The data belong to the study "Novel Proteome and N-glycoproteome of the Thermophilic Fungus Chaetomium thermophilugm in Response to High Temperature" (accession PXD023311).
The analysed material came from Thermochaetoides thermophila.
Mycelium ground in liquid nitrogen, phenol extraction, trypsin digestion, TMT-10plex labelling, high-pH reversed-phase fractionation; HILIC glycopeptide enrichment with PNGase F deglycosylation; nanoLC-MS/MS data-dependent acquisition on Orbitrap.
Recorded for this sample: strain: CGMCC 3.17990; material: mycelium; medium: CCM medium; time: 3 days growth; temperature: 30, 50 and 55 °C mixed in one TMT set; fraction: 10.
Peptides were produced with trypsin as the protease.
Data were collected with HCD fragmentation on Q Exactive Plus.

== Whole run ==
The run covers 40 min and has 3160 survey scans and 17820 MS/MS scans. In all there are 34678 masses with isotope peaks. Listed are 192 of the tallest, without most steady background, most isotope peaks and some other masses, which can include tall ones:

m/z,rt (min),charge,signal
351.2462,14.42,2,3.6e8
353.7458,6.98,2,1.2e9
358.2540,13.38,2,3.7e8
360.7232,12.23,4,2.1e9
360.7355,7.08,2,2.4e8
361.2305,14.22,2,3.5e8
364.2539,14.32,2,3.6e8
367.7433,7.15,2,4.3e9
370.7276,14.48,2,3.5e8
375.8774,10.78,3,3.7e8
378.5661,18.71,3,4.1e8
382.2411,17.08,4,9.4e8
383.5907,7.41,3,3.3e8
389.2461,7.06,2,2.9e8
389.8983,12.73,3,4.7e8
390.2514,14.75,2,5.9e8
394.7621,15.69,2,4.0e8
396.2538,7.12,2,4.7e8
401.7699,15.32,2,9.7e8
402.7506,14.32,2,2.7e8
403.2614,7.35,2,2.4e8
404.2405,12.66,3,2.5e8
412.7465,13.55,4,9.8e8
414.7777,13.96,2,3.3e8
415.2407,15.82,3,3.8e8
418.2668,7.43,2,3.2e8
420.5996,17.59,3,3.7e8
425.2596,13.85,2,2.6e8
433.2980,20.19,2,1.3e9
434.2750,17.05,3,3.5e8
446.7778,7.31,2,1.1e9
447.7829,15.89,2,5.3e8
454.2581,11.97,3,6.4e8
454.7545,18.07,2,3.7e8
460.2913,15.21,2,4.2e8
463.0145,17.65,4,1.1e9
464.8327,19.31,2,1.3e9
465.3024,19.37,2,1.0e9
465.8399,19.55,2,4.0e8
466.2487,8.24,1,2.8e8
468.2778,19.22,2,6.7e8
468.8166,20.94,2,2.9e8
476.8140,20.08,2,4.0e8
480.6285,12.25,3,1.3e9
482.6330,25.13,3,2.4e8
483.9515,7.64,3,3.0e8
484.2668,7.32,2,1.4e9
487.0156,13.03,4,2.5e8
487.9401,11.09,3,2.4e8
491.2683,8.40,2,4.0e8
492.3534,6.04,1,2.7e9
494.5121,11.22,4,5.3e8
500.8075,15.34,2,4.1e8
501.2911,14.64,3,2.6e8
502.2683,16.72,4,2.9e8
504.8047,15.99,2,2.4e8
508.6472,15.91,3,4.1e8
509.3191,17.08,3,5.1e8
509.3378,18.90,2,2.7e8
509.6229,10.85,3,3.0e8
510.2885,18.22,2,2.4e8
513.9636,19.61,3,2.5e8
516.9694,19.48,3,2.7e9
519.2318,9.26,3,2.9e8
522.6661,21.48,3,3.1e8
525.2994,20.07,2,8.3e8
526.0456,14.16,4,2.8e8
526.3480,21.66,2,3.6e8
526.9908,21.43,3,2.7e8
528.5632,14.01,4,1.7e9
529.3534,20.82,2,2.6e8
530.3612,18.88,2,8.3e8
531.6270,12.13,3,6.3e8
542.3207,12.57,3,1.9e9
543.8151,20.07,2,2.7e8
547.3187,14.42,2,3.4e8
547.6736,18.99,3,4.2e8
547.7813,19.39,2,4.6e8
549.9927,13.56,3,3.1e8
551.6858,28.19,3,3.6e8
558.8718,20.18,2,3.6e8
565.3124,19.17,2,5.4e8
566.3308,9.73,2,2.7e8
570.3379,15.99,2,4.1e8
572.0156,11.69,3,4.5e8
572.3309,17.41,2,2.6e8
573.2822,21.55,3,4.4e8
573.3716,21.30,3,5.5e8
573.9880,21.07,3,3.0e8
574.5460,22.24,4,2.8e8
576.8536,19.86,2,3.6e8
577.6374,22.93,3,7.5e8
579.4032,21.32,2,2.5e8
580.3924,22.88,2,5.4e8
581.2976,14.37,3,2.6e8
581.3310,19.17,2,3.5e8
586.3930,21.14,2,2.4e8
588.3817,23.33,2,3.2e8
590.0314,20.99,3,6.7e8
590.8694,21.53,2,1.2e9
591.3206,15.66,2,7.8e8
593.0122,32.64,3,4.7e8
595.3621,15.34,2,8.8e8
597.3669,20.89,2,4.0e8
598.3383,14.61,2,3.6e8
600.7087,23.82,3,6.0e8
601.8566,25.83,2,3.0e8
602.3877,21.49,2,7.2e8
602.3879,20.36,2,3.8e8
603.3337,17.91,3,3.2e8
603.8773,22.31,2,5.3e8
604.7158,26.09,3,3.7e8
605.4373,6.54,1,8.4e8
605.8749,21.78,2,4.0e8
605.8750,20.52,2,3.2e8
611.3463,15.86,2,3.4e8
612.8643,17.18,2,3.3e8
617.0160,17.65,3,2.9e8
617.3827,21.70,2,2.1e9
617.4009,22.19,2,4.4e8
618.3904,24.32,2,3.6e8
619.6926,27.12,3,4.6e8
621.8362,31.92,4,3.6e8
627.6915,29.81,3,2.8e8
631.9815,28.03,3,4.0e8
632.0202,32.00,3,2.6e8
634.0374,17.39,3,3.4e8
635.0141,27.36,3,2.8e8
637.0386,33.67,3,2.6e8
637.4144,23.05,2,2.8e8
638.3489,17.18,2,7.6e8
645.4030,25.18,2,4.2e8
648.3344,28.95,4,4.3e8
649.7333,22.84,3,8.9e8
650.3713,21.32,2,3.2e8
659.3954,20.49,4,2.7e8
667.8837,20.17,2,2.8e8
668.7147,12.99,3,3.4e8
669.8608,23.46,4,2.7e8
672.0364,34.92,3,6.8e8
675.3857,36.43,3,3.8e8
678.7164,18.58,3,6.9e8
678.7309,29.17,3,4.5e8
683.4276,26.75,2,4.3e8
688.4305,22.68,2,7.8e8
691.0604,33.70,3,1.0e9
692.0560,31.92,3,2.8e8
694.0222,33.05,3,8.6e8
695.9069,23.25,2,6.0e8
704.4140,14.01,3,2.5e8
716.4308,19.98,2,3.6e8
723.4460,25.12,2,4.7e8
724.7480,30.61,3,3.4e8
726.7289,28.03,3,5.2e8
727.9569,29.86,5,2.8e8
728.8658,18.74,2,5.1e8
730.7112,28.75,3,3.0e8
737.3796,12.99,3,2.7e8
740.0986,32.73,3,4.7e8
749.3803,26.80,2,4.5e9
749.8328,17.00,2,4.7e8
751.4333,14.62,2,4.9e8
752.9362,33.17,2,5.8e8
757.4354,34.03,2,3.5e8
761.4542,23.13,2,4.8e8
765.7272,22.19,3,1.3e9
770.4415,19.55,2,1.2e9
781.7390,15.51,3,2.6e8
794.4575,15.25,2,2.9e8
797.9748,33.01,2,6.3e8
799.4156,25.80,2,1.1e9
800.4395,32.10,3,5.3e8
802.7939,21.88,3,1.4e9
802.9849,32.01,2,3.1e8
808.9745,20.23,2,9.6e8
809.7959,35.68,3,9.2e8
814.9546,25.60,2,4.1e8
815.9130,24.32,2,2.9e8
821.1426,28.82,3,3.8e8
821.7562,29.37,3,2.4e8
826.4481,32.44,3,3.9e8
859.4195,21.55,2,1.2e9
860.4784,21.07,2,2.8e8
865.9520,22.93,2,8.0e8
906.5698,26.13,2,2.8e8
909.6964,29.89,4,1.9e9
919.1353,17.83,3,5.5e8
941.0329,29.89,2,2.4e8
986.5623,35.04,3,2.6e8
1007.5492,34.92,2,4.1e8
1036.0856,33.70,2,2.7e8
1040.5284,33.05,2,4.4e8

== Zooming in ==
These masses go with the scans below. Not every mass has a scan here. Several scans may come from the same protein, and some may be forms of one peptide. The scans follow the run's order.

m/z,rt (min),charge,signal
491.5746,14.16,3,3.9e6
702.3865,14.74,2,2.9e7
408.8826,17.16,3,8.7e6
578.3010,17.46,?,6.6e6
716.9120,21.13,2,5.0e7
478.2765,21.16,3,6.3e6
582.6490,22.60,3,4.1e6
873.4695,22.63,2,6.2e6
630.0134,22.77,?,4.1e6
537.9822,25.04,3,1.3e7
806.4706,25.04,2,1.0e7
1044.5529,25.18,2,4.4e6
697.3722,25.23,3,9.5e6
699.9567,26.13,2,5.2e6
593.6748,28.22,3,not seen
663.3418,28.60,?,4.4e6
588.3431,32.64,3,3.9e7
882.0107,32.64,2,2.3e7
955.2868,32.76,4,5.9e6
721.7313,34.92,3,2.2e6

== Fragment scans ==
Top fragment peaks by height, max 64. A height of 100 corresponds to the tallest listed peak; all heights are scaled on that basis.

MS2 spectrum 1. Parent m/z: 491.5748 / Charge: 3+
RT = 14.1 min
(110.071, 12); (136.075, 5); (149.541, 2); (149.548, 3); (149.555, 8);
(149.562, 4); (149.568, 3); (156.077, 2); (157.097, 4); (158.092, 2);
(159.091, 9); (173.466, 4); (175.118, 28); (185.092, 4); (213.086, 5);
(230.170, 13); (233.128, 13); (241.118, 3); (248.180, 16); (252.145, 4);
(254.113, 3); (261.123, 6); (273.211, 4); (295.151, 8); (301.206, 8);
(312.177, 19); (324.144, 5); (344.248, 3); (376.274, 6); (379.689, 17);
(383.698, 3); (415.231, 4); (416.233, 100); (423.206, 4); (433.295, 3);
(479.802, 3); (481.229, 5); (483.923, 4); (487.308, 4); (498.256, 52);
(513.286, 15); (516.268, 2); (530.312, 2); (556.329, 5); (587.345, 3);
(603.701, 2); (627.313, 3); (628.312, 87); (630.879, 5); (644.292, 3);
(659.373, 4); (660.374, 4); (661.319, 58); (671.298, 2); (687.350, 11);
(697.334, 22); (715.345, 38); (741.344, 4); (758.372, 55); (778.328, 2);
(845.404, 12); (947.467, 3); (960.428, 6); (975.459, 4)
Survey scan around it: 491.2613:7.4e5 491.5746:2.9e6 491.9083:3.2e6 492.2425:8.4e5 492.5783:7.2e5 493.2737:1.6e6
What each peak is: 110.07 is Imm-H; 136.08 is Imm-Y; 157.10 is int. SP-CO; 158.09 is y1-NH3; 159.09 is Imm-W; 175.12 is y1; 185.09 is int. SP; 213.09 is int. DP; 230.17 is intact tag; 233.13 is int. PY-CO; 241.12 is y3-NH3++; 261.12 is int. PY; 273.21 is a1; 295.15 is y2-NH3; 301.21 is b1; 312.18 is y2; 324.14 is int. WH; 379.69 is y5++; 416.23 is b2; 423.21 is y6++; 481.23 is y3-NH3; 498.26 is y3; 513.29 is b3; 628.31 is b4; 644.29 is y4-NH3; 661.32 is y4; 687.35 is a5; 697.33 is b5-H2O; 715.35 is b5; 741.34 is y5-NH3; 758.37 is y5; 845.40 is y6; 947.47 is a7; 960.43 is y7; 975.46 is b7
Proposed sequence: (tmt)-ADPDSPYWHR [99%]
From: Dynamin-like GTPase MGM1, mitochondrial (MGM1, G0SGC7, Chaetomium thermophilum)

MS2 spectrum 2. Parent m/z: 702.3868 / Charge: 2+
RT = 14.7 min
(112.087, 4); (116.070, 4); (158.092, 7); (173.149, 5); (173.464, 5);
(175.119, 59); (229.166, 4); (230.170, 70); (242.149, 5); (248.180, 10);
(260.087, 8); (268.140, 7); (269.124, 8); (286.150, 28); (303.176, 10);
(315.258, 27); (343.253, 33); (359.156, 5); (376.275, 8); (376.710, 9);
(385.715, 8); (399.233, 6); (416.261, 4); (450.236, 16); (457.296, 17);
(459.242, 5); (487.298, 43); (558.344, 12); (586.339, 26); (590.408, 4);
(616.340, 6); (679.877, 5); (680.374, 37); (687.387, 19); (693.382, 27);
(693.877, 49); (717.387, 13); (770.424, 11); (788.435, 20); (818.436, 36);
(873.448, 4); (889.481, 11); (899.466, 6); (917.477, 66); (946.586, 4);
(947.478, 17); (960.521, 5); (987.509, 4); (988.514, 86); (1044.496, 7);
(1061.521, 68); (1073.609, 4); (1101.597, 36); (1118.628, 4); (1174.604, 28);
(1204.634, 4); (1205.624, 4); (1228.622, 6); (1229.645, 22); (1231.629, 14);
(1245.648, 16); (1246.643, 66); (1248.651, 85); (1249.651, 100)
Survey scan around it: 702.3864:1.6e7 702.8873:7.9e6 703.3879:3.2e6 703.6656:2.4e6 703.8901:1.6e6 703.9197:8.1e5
What each peak is: 112.09 is Imm-R-NH3; 158.09 is y1-NH3; 175.12 is y1; 230.17 is intact tag; 242.15 is int. IQ; 286.15 is y2-NH3; 303.18 is y2; 315.26 is a1; 343.25 is b1; 399.23 is y3-NH3; 416.26 is y3; 457.30 is b2; 487.30 is y4; 558.34 is a3; 586.34 is b3; 616.34 is y5; 687.39 is b4; 693.38 is precursor-H2O++; 693.88 is precursor-NH3++; 717.39 is y6; 770.42 is b5-H2O; 788.44 is b5; 818.44 is y7; 889.48 is a6; 899.47 is b6-H2O; 917.48 is b6; 947.48 is y8; 960.52 is a7; 988.51 is b7; 1044.50 is y9-NH3; 1061.52 is y9; 1073.61 is a8; 1101.60 is b8; 1229.65 is b9
Proposed sequence: (tmt)-LNETTEAIQR [99%]
From: Dynamin-like GTPase MGM1, mitochondrial (MGM1, G0SGC7, Chaetomium thermophilum)

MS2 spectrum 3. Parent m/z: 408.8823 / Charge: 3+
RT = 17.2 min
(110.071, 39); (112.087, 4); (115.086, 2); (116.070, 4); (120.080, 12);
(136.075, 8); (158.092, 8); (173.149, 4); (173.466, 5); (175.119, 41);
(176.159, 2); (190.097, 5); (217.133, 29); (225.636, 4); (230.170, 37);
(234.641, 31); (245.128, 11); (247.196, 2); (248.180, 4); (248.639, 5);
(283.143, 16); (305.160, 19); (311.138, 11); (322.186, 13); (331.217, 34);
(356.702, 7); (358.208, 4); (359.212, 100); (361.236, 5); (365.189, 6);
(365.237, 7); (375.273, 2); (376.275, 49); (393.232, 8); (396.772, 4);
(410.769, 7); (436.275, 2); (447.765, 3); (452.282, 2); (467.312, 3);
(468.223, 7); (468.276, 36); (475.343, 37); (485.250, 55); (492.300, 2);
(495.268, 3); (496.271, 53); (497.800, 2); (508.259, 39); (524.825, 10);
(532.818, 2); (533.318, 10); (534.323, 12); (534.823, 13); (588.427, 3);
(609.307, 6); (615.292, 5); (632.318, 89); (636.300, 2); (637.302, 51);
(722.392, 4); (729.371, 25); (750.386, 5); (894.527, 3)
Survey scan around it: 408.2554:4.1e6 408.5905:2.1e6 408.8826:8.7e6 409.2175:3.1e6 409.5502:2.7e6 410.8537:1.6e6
What each peak is: 110.07 is Imm-H; 112.09 is Imm-R-NH3; 120.08 is Imm-F; 136.08 is Imm-Y; 158.09 is y1-NH3; 175.12 is y1; 217.13 is int. PF-CO; 230.17 is intact tag; 245.13 is int. PF; 248.64 is b2++; 283.14 is int. FY-CO; 305.16 is y2-NH3; 311.14 is int. FY; 322.19 is y2; 331.22 is a1; 359.21 is b1; 365.19 is y5++; 468.22 is y3-NH3; 468.28 is a2; 485.25 is y3; 496.27 is b2; 615.29 is y4-NH3; 632.32 is y4; 729.37 is y5
Proposed sequence: (tmt)-EHPFYFR [99%]
From: N-terminal acetyltransferase-like protein (CTHT_0031530, G0S4M4, Chaetomium thermophilum)

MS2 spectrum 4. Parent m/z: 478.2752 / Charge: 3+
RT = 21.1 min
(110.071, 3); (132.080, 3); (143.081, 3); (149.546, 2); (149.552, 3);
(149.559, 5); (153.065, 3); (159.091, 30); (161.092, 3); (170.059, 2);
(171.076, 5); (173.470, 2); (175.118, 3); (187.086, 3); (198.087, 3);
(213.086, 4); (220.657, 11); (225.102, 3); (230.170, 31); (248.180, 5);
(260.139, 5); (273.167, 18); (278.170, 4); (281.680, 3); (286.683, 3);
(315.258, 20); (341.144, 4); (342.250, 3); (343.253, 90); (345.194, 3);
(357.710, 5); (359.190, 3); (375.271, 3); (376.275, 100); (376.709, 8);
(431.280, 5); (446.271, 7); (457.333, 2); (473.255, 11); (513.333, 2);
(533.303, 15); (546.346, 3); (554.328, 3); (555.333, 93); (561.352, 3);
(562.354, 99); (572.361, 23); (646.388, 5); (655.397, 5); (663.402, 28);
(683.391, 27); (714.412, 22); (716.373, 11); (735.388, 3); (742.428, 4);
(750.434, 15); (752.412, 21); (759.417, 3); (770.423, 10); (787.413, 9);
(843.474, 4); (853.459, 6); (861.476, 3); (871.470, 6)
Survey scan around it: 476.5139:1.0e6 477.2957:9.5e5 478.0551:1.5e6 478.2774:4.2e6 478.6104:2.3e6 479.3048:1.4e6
What each peak is: 159.09 is Imm-W; 213.09 is int. PD; 230.17 is intact tag; 273.17 is y2-NH3++; 281.68 is y2++; 315.26 is a1; 341.14 is int. PDQ; 343.25 is b1; 376.28 is y1; 555.33 is b3; 562.35 is y2; 655.40 is a4; 663.40 is y3; 683.39 is b4; 742.43 is a5; 750.43 is y4; 752.41 is b5-H2O; 770.42 is b5; 843.47 is a6; 853.46 is b6-H2O; 871.47 is b6
Proposed sequence: (tmt)-IPDQSTWK(tmt) [99%]
From: phosphoserine transaminase (CTHT_0028130, G0S7H2, Chaetomium thermophilum)

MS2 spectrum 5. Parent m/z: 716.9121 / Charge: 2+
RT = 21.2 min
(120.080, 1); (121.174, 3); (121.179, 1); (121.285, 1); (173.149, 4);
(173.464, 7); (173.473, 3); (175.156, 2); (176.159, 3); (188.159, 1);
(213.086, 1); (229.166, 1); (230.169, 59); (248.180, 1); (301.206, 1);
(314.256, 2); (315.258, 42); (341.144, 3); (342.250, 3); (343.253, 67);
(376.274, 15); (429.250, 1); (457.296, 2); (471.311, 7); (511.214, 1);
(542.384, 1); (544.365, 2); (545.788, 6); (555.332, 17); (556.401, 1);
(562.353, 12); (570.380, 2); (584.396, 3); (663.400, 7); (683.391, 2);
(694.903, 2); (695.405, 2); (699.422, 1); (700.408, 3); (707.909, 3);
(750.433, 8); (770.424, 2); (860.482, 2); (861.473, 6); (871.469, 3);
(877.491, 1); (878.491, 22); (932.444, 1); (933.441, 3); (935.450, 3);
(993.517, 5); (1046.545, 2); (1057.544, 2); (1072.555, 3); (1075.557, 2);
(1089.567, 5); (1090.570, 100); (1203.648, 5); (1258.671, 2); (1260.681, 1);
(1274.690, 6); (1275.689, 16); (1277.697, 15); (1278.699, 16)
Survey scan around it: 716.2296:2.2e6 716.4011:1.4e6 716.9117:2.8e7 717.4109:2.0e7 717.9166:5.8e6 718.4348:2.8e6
Same neutral mass as scan 4, at another charge and at about the same time. The peaks in common include that scan's b3, b4, b5, b6, y1, y2, y3 and y4.
What each peak is: 213.09 is int. PD; 230.17 is intact tag; 315.26 is a1; 341.14 is int. PDQ; 343.25 is b1; 376.27 is y1; 545.79 is y7++; 555.33 is b3; 562.35 is y2; 663.40 is y3; 683.39 is b4; 707.91 is precursor-H2O++; 750.43 is y4; 770.42 is b5; 860.48 is y5-H2O; 871.47 is b6; 878.49 is y5; 993.52 is y6; 1057.54 is b7; 1072.56 is y7-H2O; 1090.57 is y7
Proposed sequence: (tmt)-IPDQSTWK(tmt) [99%]
From: phosphoserine transaminase (CTHT_0028130, G0S7H2, Chaetomium thermophilum)

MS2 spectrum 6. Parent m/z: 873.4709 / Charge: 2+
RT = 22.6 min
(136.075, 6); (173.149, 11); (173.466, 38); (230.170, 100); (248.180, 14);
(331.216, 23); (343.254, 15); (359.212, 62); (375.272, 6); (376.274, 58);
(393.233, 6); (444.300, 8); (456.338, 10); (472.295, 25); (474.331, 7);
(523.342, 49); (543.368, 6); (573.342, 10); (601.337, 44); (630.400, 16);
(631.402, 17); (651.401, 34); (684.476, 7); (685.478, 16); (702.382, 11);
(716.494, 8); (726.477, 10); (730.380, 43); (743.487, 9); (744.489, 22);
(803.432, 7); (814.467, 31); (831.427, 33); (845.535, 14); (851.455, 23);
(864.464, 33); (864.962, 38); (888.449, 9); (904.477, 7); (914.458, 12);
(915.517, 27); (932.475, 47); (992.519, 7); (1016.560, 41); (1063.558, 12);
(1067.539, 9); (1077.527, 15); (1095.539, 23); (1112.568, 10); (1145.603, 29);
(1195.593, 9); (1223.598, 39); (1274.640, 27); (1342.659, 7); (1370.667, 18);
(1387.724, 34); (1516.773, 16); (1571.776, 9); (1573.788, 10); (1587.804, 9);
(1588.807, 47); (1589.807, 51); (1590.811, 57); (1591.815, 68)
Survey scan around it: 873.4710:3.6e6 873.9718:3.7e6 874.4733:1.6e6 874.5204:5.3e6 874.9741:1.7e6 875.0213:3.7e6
What each peak is: 136.08 is Imm-Y; 230.17 is intact tag; 331.22 is a1; 359.21 is b1; 376.27 is y1; 444.30 is a2; 472.30 is b2; 523.34 is y2; 573.34 is a3; 601.34 is b3; 651.40 is y3; 702.38 is a4; 730.38 is b4; 803.43 is a5; 814.47 is y4; 831.43 is b5; 864.46 is precursor-H2O++; 864.96 is precursor-NH3++; 904.48 is a6; 914.46 is b6-H2O; 915.52 is y5; 932.48 is b6; 1016.56 is y6; 1067.54 is a7; 1077.53 is b7-H2O; 1095.54 is b7; 1145.60 is y7; 1195.59 is a8; 1223.60 is b8; 1274.64 is y8; 1370.67 is b9; 1387.72 is y9
Proposed sequence: (tmt)-ELEETTYQFK(tmt) [99%]
From: Dynamin-like GTPase MGM1, mitochondrial (MGM1, G0SGC7, Chaetomium thermophilum)

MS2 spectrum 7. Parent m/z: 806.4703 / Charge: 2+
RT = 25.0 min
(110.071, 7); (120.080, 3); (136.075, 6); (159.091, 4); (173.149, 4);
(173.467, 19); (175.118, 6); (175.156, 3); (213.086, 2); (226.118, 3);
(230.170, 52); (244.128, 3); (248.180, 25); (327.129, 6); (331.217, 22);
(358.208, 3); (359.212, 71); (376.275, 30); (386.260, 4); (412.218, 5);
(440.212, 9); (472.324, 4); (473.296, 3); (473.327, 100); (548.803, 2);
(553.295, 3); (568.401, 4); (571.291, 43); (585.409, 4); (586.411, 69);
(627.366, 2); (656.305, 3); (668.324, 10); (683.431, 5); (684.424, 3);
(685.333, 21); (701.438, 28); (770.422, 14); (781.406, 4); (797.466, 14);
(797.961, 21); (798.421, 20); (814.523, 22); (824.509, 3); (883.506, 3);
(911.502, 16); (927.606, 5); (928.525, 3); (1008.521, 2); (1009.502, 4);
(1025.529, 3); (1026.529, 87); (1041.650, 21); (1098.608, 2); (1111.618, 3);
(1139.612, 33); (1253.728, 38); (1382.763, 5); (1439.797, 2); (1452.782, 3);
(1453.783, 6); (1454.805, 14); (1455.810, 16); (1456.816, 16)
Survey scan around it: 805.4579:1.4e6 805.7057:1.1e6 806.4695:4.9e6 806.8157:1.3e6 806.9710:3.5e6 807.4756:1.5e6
What each peak is: 213.09 is int. PD; 230.17 is intact tag; 327.13 is int. PDN; 331.22 is a1; 359.21 is b1; 376.28 is y1; 440.21 is int. PDNI; 473.33 is y2; 553.30 is int. PDNII; 568.40 is y3-H2O; 571.29 is b3; 586.41 is y3; 627.37 is y9++; 668.32 is int. PDNIID; 683.43 is y4-H2O; 685.33 is b4; 701.44 is y4; 770.42 is a5; 797.47 is precursor-H2O++; 797.96 is precursor-NH3++; 798.42 is b5; 814.52 is y5; 883.51 is a6; 911.50 is b6; 927.61 is y6; 1008.52 is b7-H2O; 1009.50 is b7-NH3; 1026.53 is b7; 1041.65 is y7; 1111.62 is a8; 1139.61 is b8; 1253.73 is y9
Proposed sequence: (tmt)-EPDNIIDLPK(tmt) [99%]
From: Dynamin-like GTPase MGM1, mitochondrial (MGM1, G0SGC7, Chaetomium thermophilum)

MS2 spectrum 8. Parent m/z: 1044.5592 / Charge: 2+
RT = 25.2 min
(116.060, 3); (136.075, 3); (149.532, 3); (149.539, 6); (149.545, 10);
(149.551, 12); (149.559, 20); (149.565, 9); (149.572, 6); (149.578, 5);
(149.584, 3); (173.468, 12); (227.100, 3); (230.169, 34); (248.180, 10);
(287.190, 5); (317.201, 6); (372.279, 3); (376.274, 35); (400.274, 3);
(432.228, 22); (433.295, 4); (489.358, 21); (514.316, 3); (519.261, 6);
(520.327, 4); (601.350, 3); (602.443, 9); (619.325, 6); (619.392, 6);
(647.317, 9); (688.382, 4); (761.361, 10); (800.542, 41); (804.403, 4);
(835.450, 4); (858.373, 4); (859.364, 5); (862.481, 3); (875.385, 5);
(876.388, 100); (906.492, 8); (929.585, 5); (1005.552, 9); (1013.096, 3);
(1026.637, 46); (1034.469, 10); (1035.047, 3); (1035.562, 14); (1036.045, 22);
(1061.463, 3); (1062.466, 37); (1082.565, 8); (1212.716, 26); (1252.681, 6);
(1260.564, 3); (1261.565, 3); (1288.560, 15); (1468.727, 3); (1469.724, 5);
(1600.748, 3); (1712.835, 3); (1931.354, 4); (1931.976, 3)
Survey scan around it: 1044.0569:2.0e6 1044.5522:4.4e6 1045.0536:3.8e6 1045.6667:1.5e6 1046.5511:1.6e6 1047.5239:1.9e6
What each peak is: 227.10 is int. PE; 230.17 is intact tag; 317.20 is b1; 376.27 is y1; 432.23 is b2; 489.36 is y2; 519.26 is b3; 602.44 is y3; 619.33 is a4; 647.32 is b4; 761.36 is b5; 800.54 is y5; 858.37 is b6-H2O; 859.36 is b6-NH3; 876.39 is b6; 929.59 is y6; 1026.64 is y7; 1034.47 is a7; 1036.05 is precursor-NH3++; 1062.47 is b7; 1212.72 is y8; 1260.56 is a9; 1261.57 is a9 isotope; 1288.56 is b9; 1712.84 is b13
Proposed sequence: (tmt)-SDSQNDWPEPTIIK(tmt) [90%]
From: Survival factor 1 (CTHT_0031420, G0S4L4, Chaetomium thermophilum)

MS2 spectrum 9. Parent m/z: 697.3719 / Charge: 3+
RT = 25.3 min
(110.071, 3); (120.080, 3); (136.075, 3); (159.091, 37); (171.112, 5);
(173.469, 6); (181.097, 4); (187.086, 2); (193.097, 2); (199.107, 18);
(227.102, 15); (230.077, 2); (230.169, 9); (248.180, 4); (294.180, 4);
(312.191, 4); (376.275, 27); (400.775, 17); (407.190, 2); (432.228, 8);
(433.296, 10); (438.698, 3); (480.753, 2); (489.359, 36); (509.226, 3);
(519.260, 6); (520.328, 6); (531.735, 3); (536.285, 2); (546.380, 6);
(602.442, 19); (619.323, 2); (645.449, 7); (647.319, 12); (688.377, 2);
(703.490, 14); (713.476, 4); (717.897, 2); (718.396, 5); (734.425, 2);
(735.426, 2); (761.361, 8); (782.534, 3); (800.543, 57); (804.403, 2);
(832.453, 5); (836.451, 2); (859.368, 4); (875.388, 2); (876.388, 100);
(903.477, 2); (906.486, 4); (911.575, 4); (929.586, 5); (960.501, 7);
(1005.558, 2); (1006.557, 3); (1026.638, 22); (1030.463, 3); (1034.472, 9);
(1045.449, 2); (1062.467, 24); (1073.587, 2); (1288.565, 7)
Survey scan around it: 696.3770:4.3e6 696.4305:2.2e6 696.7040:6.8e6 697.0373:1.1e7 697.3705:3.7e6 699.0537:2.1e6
What each peak is: 159.09 is Imm-W; 171.11 is int. PT-CO; 181.10 is int. PT-H2O; 199.11 is int. PT; 227.10 is int. PE; 230.08 is int. ND; 230.17 is intact tag; 294.18 is int. PTI-H2O; 312.19 is int. PTI; 376.28 is y1; 400.78 is y5++; 432.23 is b2; 489.36 is y2; 519.26 is b3; 602.44 is y3; 619.32 is a4; 647.32 is b4; 703.49 is y4; 761.36 is b5; 782.53 is y5-H2O; 800.54 is y5; 859.37 is b6-NH3; 876.39 is b6; 911.58 is y6-H2O; 929.59 is y6; 1026.64 is y7; 1034.47 is a7; 1045.45 is b7-NH3; 1062.47 is b7; 1288.57 is b9
Proposed sequence: (tmt)-SDSQNDWPEPTIIK(tmt) selected as M+2 [99%]
From: Survival factor 1 (CTHT_0031420, G0S4L4, Chaetomium thermophilum)

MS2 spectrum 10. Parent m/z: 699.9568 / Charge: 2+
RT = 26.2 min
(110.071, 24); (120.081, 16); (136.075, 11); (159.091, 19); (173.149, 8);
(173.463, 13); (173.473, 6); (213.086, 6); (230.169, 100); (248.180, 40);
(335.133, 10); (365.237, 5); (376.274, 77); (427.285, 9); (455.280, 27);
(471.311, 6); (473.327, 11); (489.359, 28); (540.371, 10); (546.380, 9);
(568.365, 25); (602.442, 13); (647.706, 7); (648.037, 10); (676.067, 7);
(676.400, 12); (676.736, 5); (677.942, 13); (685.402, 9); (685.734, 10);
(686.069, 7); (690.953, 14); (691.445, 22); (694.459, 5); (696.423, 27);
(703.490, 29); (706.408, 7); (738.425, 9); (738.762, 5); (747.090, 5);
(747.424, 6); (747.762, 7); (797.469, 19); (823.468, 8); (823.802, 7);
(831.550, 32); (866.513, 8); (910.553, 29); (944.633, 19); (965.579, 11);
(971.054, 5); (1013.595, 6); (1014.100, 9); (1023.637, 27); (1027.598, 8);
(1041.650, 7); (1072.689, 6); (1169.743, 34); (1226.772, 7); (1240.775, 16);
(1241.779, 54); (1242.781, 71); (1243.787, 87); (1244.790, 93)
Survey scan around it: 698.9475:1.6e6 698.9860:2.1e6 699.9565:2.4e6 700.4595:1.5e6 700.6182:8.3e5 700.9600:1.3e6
What each peak is: 230.17 is intact tag; 376.27 is y1; 427.29 is a2; 455.28 is b2; 489.36 is y2; 540.37 is a3; 568.37 is b3; 602.44 is y3; 690.95 is precursor-H2O++; 691.45 is precursor-NH3++; 696.42 is b4; 703.49 is y4; 797.47 is b5; 831.55 is y5; 910.55 is b6; 944.63 is y6; 1023.64 is b7; 1072.69 is y7
Proposed sequence: (tmt)-PQLQTLLK(tmt) [99%]
From: Dynamin-like GTPase MGM1, mitochondrial (MGM1, G0SGC7, Chaetomium thermophilum)

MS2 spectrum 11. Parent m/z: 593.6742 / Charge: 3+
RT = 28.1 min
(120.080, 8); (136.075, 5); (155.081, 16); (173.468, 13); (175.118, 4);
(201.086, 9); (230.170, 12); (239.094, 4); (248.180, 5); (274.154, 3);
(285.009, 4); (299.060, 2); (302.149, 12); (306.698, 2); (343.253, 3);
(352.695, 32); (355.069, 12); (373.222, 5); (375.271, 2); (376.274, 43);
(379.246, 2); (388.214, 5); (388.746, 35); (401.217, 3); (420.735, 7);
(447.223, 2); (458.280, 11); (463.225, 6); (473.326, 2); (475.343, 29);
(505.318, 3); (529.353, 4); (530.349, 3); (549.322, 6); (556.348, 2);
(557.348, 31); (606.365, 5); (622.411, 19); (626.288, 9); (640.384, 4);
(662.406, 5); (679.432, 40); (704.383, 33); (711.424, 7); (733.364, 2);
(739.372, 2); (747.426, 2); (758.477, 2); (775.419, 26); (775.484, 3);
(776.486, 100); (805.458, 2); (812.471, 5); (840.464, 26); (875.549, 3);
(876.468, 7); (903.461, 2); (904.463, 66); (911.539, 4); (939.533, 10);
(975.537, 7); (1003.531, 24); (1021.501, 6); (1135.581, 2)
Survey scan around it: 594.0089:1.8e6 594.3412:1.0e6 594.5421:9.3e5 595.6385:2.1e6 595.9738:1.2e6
What each peak is: 120.08 is Imm-F; 155.08 is int. PG; 201.09 is int. AE; 230.17 is intact tag; 302.15 is int. PGF; 343.25 is b1; 376.27 is y1; 388.75 is y5++; 401.22 is int. VPGF; 458.28 is b2; 475.34 is y2; 529.35 is a3; 557.35 is b3; 622.41 is y3; 640.38 is b4-CH4SO; 662.41 is y4-NH3; 679.43 is y4; 704.38 is b4; 711.42 is b5-CH4SO; 747.43 is a5; 775.42 is b5; 776.49 is y5; 840.46 is b6-CH4SO; 875.55 is y6; 876.47 is a6; 904.46 is b6; 939.53 is b7-CH4SO; 975.54 is a7; 1003.53 is b7
Proposed sequence: (tmt)-IDVM(ox)AEVPGFVK(tmt) [99%]
From: Survival factor 1 (CTHT_0031420, G0S4L4, Chaetomium thermophilum)

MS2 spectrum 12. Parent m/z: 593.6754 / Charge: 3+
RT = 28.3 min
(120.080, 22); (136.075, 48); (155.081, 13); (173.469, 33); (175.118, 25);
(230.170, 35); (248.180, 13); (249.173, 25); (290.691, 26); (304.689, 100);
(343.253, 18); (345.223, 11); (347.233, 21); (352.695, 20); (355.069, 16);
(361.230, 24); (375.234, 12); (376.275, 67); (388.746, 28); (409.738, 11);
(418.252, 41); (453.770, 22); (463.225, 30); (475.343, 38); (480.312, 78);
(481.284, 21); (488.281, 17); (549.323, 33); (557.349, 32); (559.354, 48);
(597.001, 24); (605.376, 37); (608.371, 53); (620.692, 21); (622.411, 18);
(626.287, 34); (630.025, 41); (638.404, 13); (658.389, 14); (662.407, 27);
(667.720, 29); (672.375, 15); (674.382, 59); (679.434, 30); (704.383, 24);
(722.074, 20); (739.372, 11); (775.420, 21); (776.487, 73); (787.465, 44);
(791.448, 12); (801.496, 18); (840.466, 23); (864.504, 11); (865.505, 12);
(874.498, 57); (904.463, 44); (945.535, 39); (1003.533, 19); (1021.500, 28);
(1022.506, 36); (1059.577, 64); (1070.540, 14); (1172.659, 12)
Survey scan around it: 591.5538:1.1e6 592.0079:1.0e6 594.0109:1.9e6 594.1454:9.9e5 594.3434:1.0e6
The same precursor as scan 11 and at about the same time. The peaks in common include scan 11's b6, b7, y1, y2, y3, y4, y5 and y5++.
What each peak is: 120.08 is Imm-F; 230.17 is intact tag; 343.25 is b1; 376.28 is y1; 388.75 is y5++; 475.34 is y2; 557.35 is b3; 622.41 is y3; 662.41 is y4-NH3; 679.43 is y4; 704.38 is b4; 775.42 is b5; 776.49 is y5; 840.47 is b6-CH4SO; 904.46 is b6; 1003.53 is b7
Proposed sequence: (tmt)-IDVM(ox)AEVPGFVK(tmt) [99%]
From: Survival factor 1 (CTHT_0031420, G0S4L4, Chaetomium thermophilum)

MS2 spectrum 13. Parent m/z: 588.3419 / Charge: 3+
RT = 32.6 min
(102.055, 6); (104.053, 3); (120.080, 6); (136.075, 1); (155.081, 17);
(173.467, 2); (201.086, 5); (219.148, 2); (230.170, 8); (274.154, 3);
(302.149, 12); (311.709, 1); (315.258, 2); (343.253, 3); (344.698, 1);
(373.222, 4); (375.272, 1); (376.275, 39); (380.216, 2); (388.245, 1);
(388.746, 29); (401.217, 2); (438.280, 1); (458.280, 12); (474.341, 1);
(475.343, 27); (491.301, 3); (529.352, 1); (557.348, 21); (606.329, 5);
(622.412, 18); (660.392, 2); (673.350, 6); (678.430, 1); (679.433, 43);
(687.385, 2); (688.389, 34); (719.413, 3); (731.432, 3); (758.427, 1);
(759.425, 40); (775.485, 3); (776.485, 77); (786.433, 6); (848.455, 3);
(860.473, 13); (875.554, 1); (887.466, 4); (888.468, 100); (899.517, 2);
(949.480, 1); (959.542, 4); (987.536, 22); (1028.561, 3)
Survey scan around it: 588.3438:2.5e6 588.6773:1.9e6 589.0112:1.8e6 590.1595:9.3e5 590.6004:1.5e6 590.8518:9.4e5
Compared with scan 11, this peptide measures about 16.00 Da lighter. Shared peaks include that scan's b3, y1, y2, y3, y4, y5, y5++ and y6. Moved by the same mass: that scan's b4 to 688.39, b5 to 759.43, b6 to 888.47, b7 to 987.54.
What each peak is: 102.06 is Imm-E; 104.05 is Imm-M; 120.08 is Imm-F; 155.08 is int. PG; 201.09 is int. AE; 230.17 is intact tag; 302.15 is int. PGF; 311.71 is y3++; 315.26 is a1; 343.25 is b1; 376.28 is y1; 388.75 is y5++; 401.22 is int. VPGF; 438.28 is y6++; 458.28 is b2; 475.34 is y2; 529.35 is a3; 557.35 is b3; 622.41 is y3; 660.39 is a4; 679.43 is y4; 688.39 is b4; 731.43 is a5; 759.43 is b5; 776.49 is y5; 860.47 is a6; 875.55 is y6; 888.47 is b6; 959.54 is a7; 987.54 is b7
Proposed sequence: (tmt)-IDVMAEVPGFVK(tmt) [99%]
From: Survival factor 1 (CTHT_0031420, G0S4L4, Chaetomium thermophilum)

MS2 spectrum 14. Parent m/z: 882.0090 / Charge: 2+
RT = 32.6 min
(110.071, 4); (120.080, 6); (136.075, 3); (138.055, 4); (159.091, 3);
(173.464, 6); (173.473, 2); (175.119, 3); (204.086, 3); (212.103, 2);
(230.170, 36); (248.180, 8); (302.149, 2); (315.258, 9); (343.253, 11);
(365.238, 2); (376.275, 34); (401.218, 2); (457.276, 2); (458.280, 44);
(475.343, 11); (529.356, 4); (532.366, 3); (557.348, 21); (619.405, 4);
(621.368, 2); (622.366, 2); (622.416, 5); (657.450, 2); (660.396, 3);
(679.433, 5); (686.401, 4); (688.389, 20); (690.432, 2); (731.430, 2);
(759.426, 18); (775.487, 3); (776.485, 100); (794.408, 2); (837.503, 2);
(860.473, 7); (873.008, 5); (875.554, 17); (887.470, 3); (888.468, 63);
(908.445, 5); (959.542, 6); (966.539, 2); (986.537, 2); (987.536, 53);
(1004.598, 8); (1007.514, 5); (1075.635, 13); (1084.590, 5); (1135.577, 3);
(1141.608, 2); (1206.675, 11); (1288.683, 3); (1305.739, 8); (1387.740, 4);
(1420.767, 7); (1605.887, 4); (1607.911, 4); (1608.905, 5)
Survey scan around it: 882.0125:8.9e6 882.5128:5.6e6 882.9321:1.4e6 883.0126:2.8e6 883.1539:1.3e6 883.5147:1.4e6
The same neutral mass as scan 13, at another charge and at about the same time. Recurring here: scan 13's b6, b7, y1, y2, y3, y4, y5 and y6.
What each peak is: 120.08 is Imm-F; 230.17 is intact tag; 302.15 is int. PGF; 315.26 is a1; 343.25 is b1; 376.28 is y1; 401.22 is int. VPGF; 458.28 is b2; 475.34 is y2; 529.36 is a3; 557.35 is b3; 622.42 is y3; 660.40 is a4; 679.43 is y4; 688.39 is b4; 731.43 is a5; 759.43 is b5; 776.49 is y5; 860.47 is a6; 873.01 is precursor-H2O++; 875.55 is y6; 888.47 is b6; 959.54 is a7; 987.54 is b7; 1004.60 is y7; 1075.64 is y8; 1084.59 is b8; 1141.61 is b9; 1206.68 is y9; 1288.68 is b10; 1305.74 is y10; 1387.74 is b11; 1420.77 is y11
Proposed sequence: (tmt)-IDVMAEVPGFVK(tmt) [99%]
From: Survival factor 1 (CTHT_0031420, G0S4L4, Chaetomium thermophilum)

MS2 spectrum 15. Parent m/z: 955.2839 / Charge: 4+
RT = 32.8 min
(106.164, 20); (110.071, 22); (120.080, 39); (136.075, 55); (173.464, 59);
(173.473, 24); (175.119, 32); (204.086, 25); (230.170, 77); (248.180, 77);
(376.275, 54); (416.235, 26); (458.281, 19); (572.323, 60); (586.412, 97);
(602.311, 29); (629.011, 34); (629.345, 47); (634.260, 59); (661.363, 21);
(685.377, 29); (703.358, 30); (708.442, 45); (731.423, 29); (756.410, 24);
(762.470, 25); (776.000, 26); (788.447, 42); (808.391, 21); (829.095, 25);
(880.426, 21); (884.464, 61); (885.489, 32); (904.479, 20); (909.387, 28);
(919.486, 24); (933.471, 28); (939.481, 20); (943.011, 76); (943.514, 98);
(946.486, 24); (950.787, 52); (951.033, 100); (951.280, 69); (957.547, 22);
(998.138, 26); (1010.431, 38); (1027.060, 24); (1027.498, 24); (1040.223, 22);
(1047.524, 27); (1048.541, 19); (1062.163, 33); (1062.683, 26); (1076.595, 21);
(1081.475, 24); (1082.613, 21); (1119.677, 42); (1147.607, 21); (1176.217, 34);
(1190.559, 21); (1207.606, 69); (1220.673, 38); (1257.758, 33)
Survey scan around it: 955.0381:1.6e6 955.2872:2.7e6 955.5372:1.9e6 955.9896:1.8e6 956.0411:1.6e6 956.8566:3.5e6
What each peak is: 136.08 is Imm-Y; 230.17 is intact tag; 376.28 is y1; 458.28 is b2; 572.32 is b3; 586.41 is y3; 708.44 is y14+++; 756.41 is b5; 762.47 is y11++; 884.46 is b6; 950.79 is precursor-NH3++++; 951.03 is precursor-NH3++++ isotope; 951.28 is precursor-NH3++++ 2nd isotope; 1040.22 is b22+++; 1047.52 is b7; 1062.16 is y14++; 1082.61 is y23+++; 1119.68 is y15++; 1147.61 is b15++; 1176.22 is y16++; 1257.76 is y17++
Proposed sequence: (tmt)-VENPSQYQQYLDELK(tmt)PLREELSIPLK(tmt) selected as M+1 [80%]; or (tmt)-VENPSQYQQ(deam)YLDELK(tmt)PLREELSIPLK(tmt) [10%]; or (tmt)-VENPSQYQ(deam)QYLDELK(tmt)PLREELSIPLK(tmt) [10%]
The 1 Da shift has two readings: isotope or deamidation.
From: Cytochrome c oxidase subunit 6, mitochondrial (CTHT_0028390, G0S7J7, Chaetomium thermophilum)

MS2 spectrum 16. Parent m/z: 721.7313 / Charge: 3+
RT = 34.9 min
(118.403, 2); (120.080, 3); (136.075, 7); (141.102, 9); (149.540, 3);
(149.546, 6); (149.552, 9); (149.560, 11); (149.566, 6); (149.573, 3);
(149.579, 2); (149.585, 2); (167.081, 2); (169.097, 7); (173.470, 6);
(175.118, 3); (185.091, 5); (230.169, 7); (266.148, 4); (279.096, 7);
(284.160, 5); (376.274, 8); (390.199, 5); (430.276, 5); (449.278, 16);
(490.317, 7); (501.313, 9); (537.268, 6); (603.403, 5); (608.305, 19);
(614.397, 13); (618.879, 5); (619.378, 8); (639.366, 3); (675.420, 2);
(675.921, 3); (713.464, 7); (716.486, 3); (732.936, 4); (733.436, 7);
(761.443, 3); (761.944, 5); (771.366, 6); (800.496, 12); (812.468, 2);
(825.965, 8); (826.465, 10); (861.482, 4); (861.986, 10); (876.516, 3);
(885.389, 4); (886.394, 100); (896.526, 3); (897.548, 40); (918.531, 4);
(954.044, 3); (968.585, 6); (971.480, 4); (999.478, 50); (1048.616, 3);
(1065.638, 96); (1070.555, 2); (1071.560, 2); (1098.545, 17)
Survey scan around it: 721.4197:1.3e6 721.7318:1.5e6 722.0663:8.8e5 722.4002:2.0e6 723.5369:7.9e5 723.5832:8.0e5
What each peak is: 120.08 is Imm-F; 136.08 is Imm-Y; 141.10 is int. PA-CO; 167.08 is int. PS-H2O; 169.10 is int. PA; 175.12 is y1; 185.09 is int. PS; 230.17 is intact tag; 266.15 is int. PAP; 279.10 is int. YD; 284.16 is int. PSV; 390.20 is b1; 430.28 is y4; 449.28 is y9++; 501.31 is y5; 537.27 is b2; 608.31 is b3; 614.40 is y6; 713.46 is y7; 771.37 is b4; 800.50 is y8; 886.39 is b5; 897.55 is y9; 968.59 is y10; 971.48 is a6; 999.48 is b6; 1048.62 is y11-NH3; 1065.64 is y11; 1070.56 is a7; 1071.56 is a7 isotope; 1098.55 is b7
Proposed sequence: (tmt)-C(cam)FAYDLVPAPSVLAAALR [99%]
From: Cytochrome c oxidase subunit 6, mitochondrial (CTHT_0028390, G0S7J7, Chaetomium thermophilum)

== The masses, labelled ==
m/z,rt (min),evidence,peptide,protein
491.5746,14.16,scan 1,(tmt)-ADPDSPYWHR,MGM1
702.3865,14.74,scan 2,(tmt)-LNETTEAIQR,MGM1
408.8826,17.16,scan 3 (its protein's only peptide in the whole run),(tmt)-EHPFYFR,N-terminal acetyltransferase-like protein (G0S4M4) (rests on one peptide)
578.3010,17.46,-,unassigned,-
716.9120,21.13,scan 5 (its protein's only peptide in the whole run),(tmt)-IPDQSTWK(tmt),phosphoserine transaminase (G0S7H2) (rests on one peptide)
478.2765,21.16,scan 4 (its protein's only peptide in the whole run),(tmt)-IPDQSTWK(tmt),phosphoserine transaminase (G0S7H2) (rests on one peptide)
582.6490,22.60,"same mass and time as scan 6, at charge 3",(tmt)-ELEETTYQFK(tmt),MGM1
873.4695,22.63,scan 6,(tmt)-ELEETTYQFK(tmt),MGM1
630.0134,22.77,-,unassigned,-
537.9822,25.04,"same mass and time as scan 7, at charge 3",(tmt)-EPDNIIDLPK(tmt),MGM1
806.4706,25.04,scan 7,(tmt)-EPDNIIDLPK(tmt),MGM1
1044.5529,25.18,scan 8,(tmt)-SDSQNDWPEPTIIK(tmt),Survival factor 1 (G0S4L4)
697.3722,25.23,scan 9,(tmt)-SDSQNDWPEPTIIK(tmt) selected as M+2,Survival factor 1 (G0S4L4)
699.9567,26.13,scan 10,(tmt)-PQLQTLLK(tmt),MGM1
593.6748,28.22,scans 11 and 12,(tmt)-IDVM(ox)AEVPGFVK(tmt),Survival factor 1 (G0S4L4)
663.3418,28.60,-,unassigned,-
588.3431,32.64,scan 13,(tmt)-IDVMAEVPGFVK(tmt),Survival factor 1 (G0S4L4)
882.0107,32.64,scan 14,(tmt)-IDVMAEVPGFVK(tmt),Survival factor 1 (G0S4L4)
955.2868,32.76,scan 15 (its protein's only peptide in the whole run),(tmt)-VENPSQYQQYLDELK(tmt)PLREELSIPLK(tmt) selected as M+1 (uncertain),"Cytochrome c oxidase subunit 6, mitochondrial (G0S7J7) (rests on one peptide)"
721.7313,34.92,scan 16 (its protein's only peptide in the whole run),(tmt)-C(cam)FAYDLVPAPSVLAAALR,"Cytochrome c oxidase subunit 6, mitochondrial (G0S7J7) (rests on one peptide)"

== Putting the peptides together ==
- Scans 1, 2, 6, 7 and 10: 5 peptides of Dynamin-like GTPase MGM1, mitochondrial (MGM1, G0SGC7, Chaetomium thermophilum). These scans cover residues 521-540, 575-582 and 611-630 of its 939 residues.
- Scans 8, 9, 11, 12, 13 and 14: 2 peptides of Survival factor 1 (CTHT_0031420, G0S4L4, Chaetomium thermophilum). These scans cover residues 280-293 and 321-332 of its 381 residues.
- Scans 15 and 16: 2 peptides of Cytochrome c oxidase subunit 6, mitochondrial (CTHT_0028390, G0S7J7, Chaetomium thermophilum). These scans cover residues 81-98 and 120-145 of its 154 residues.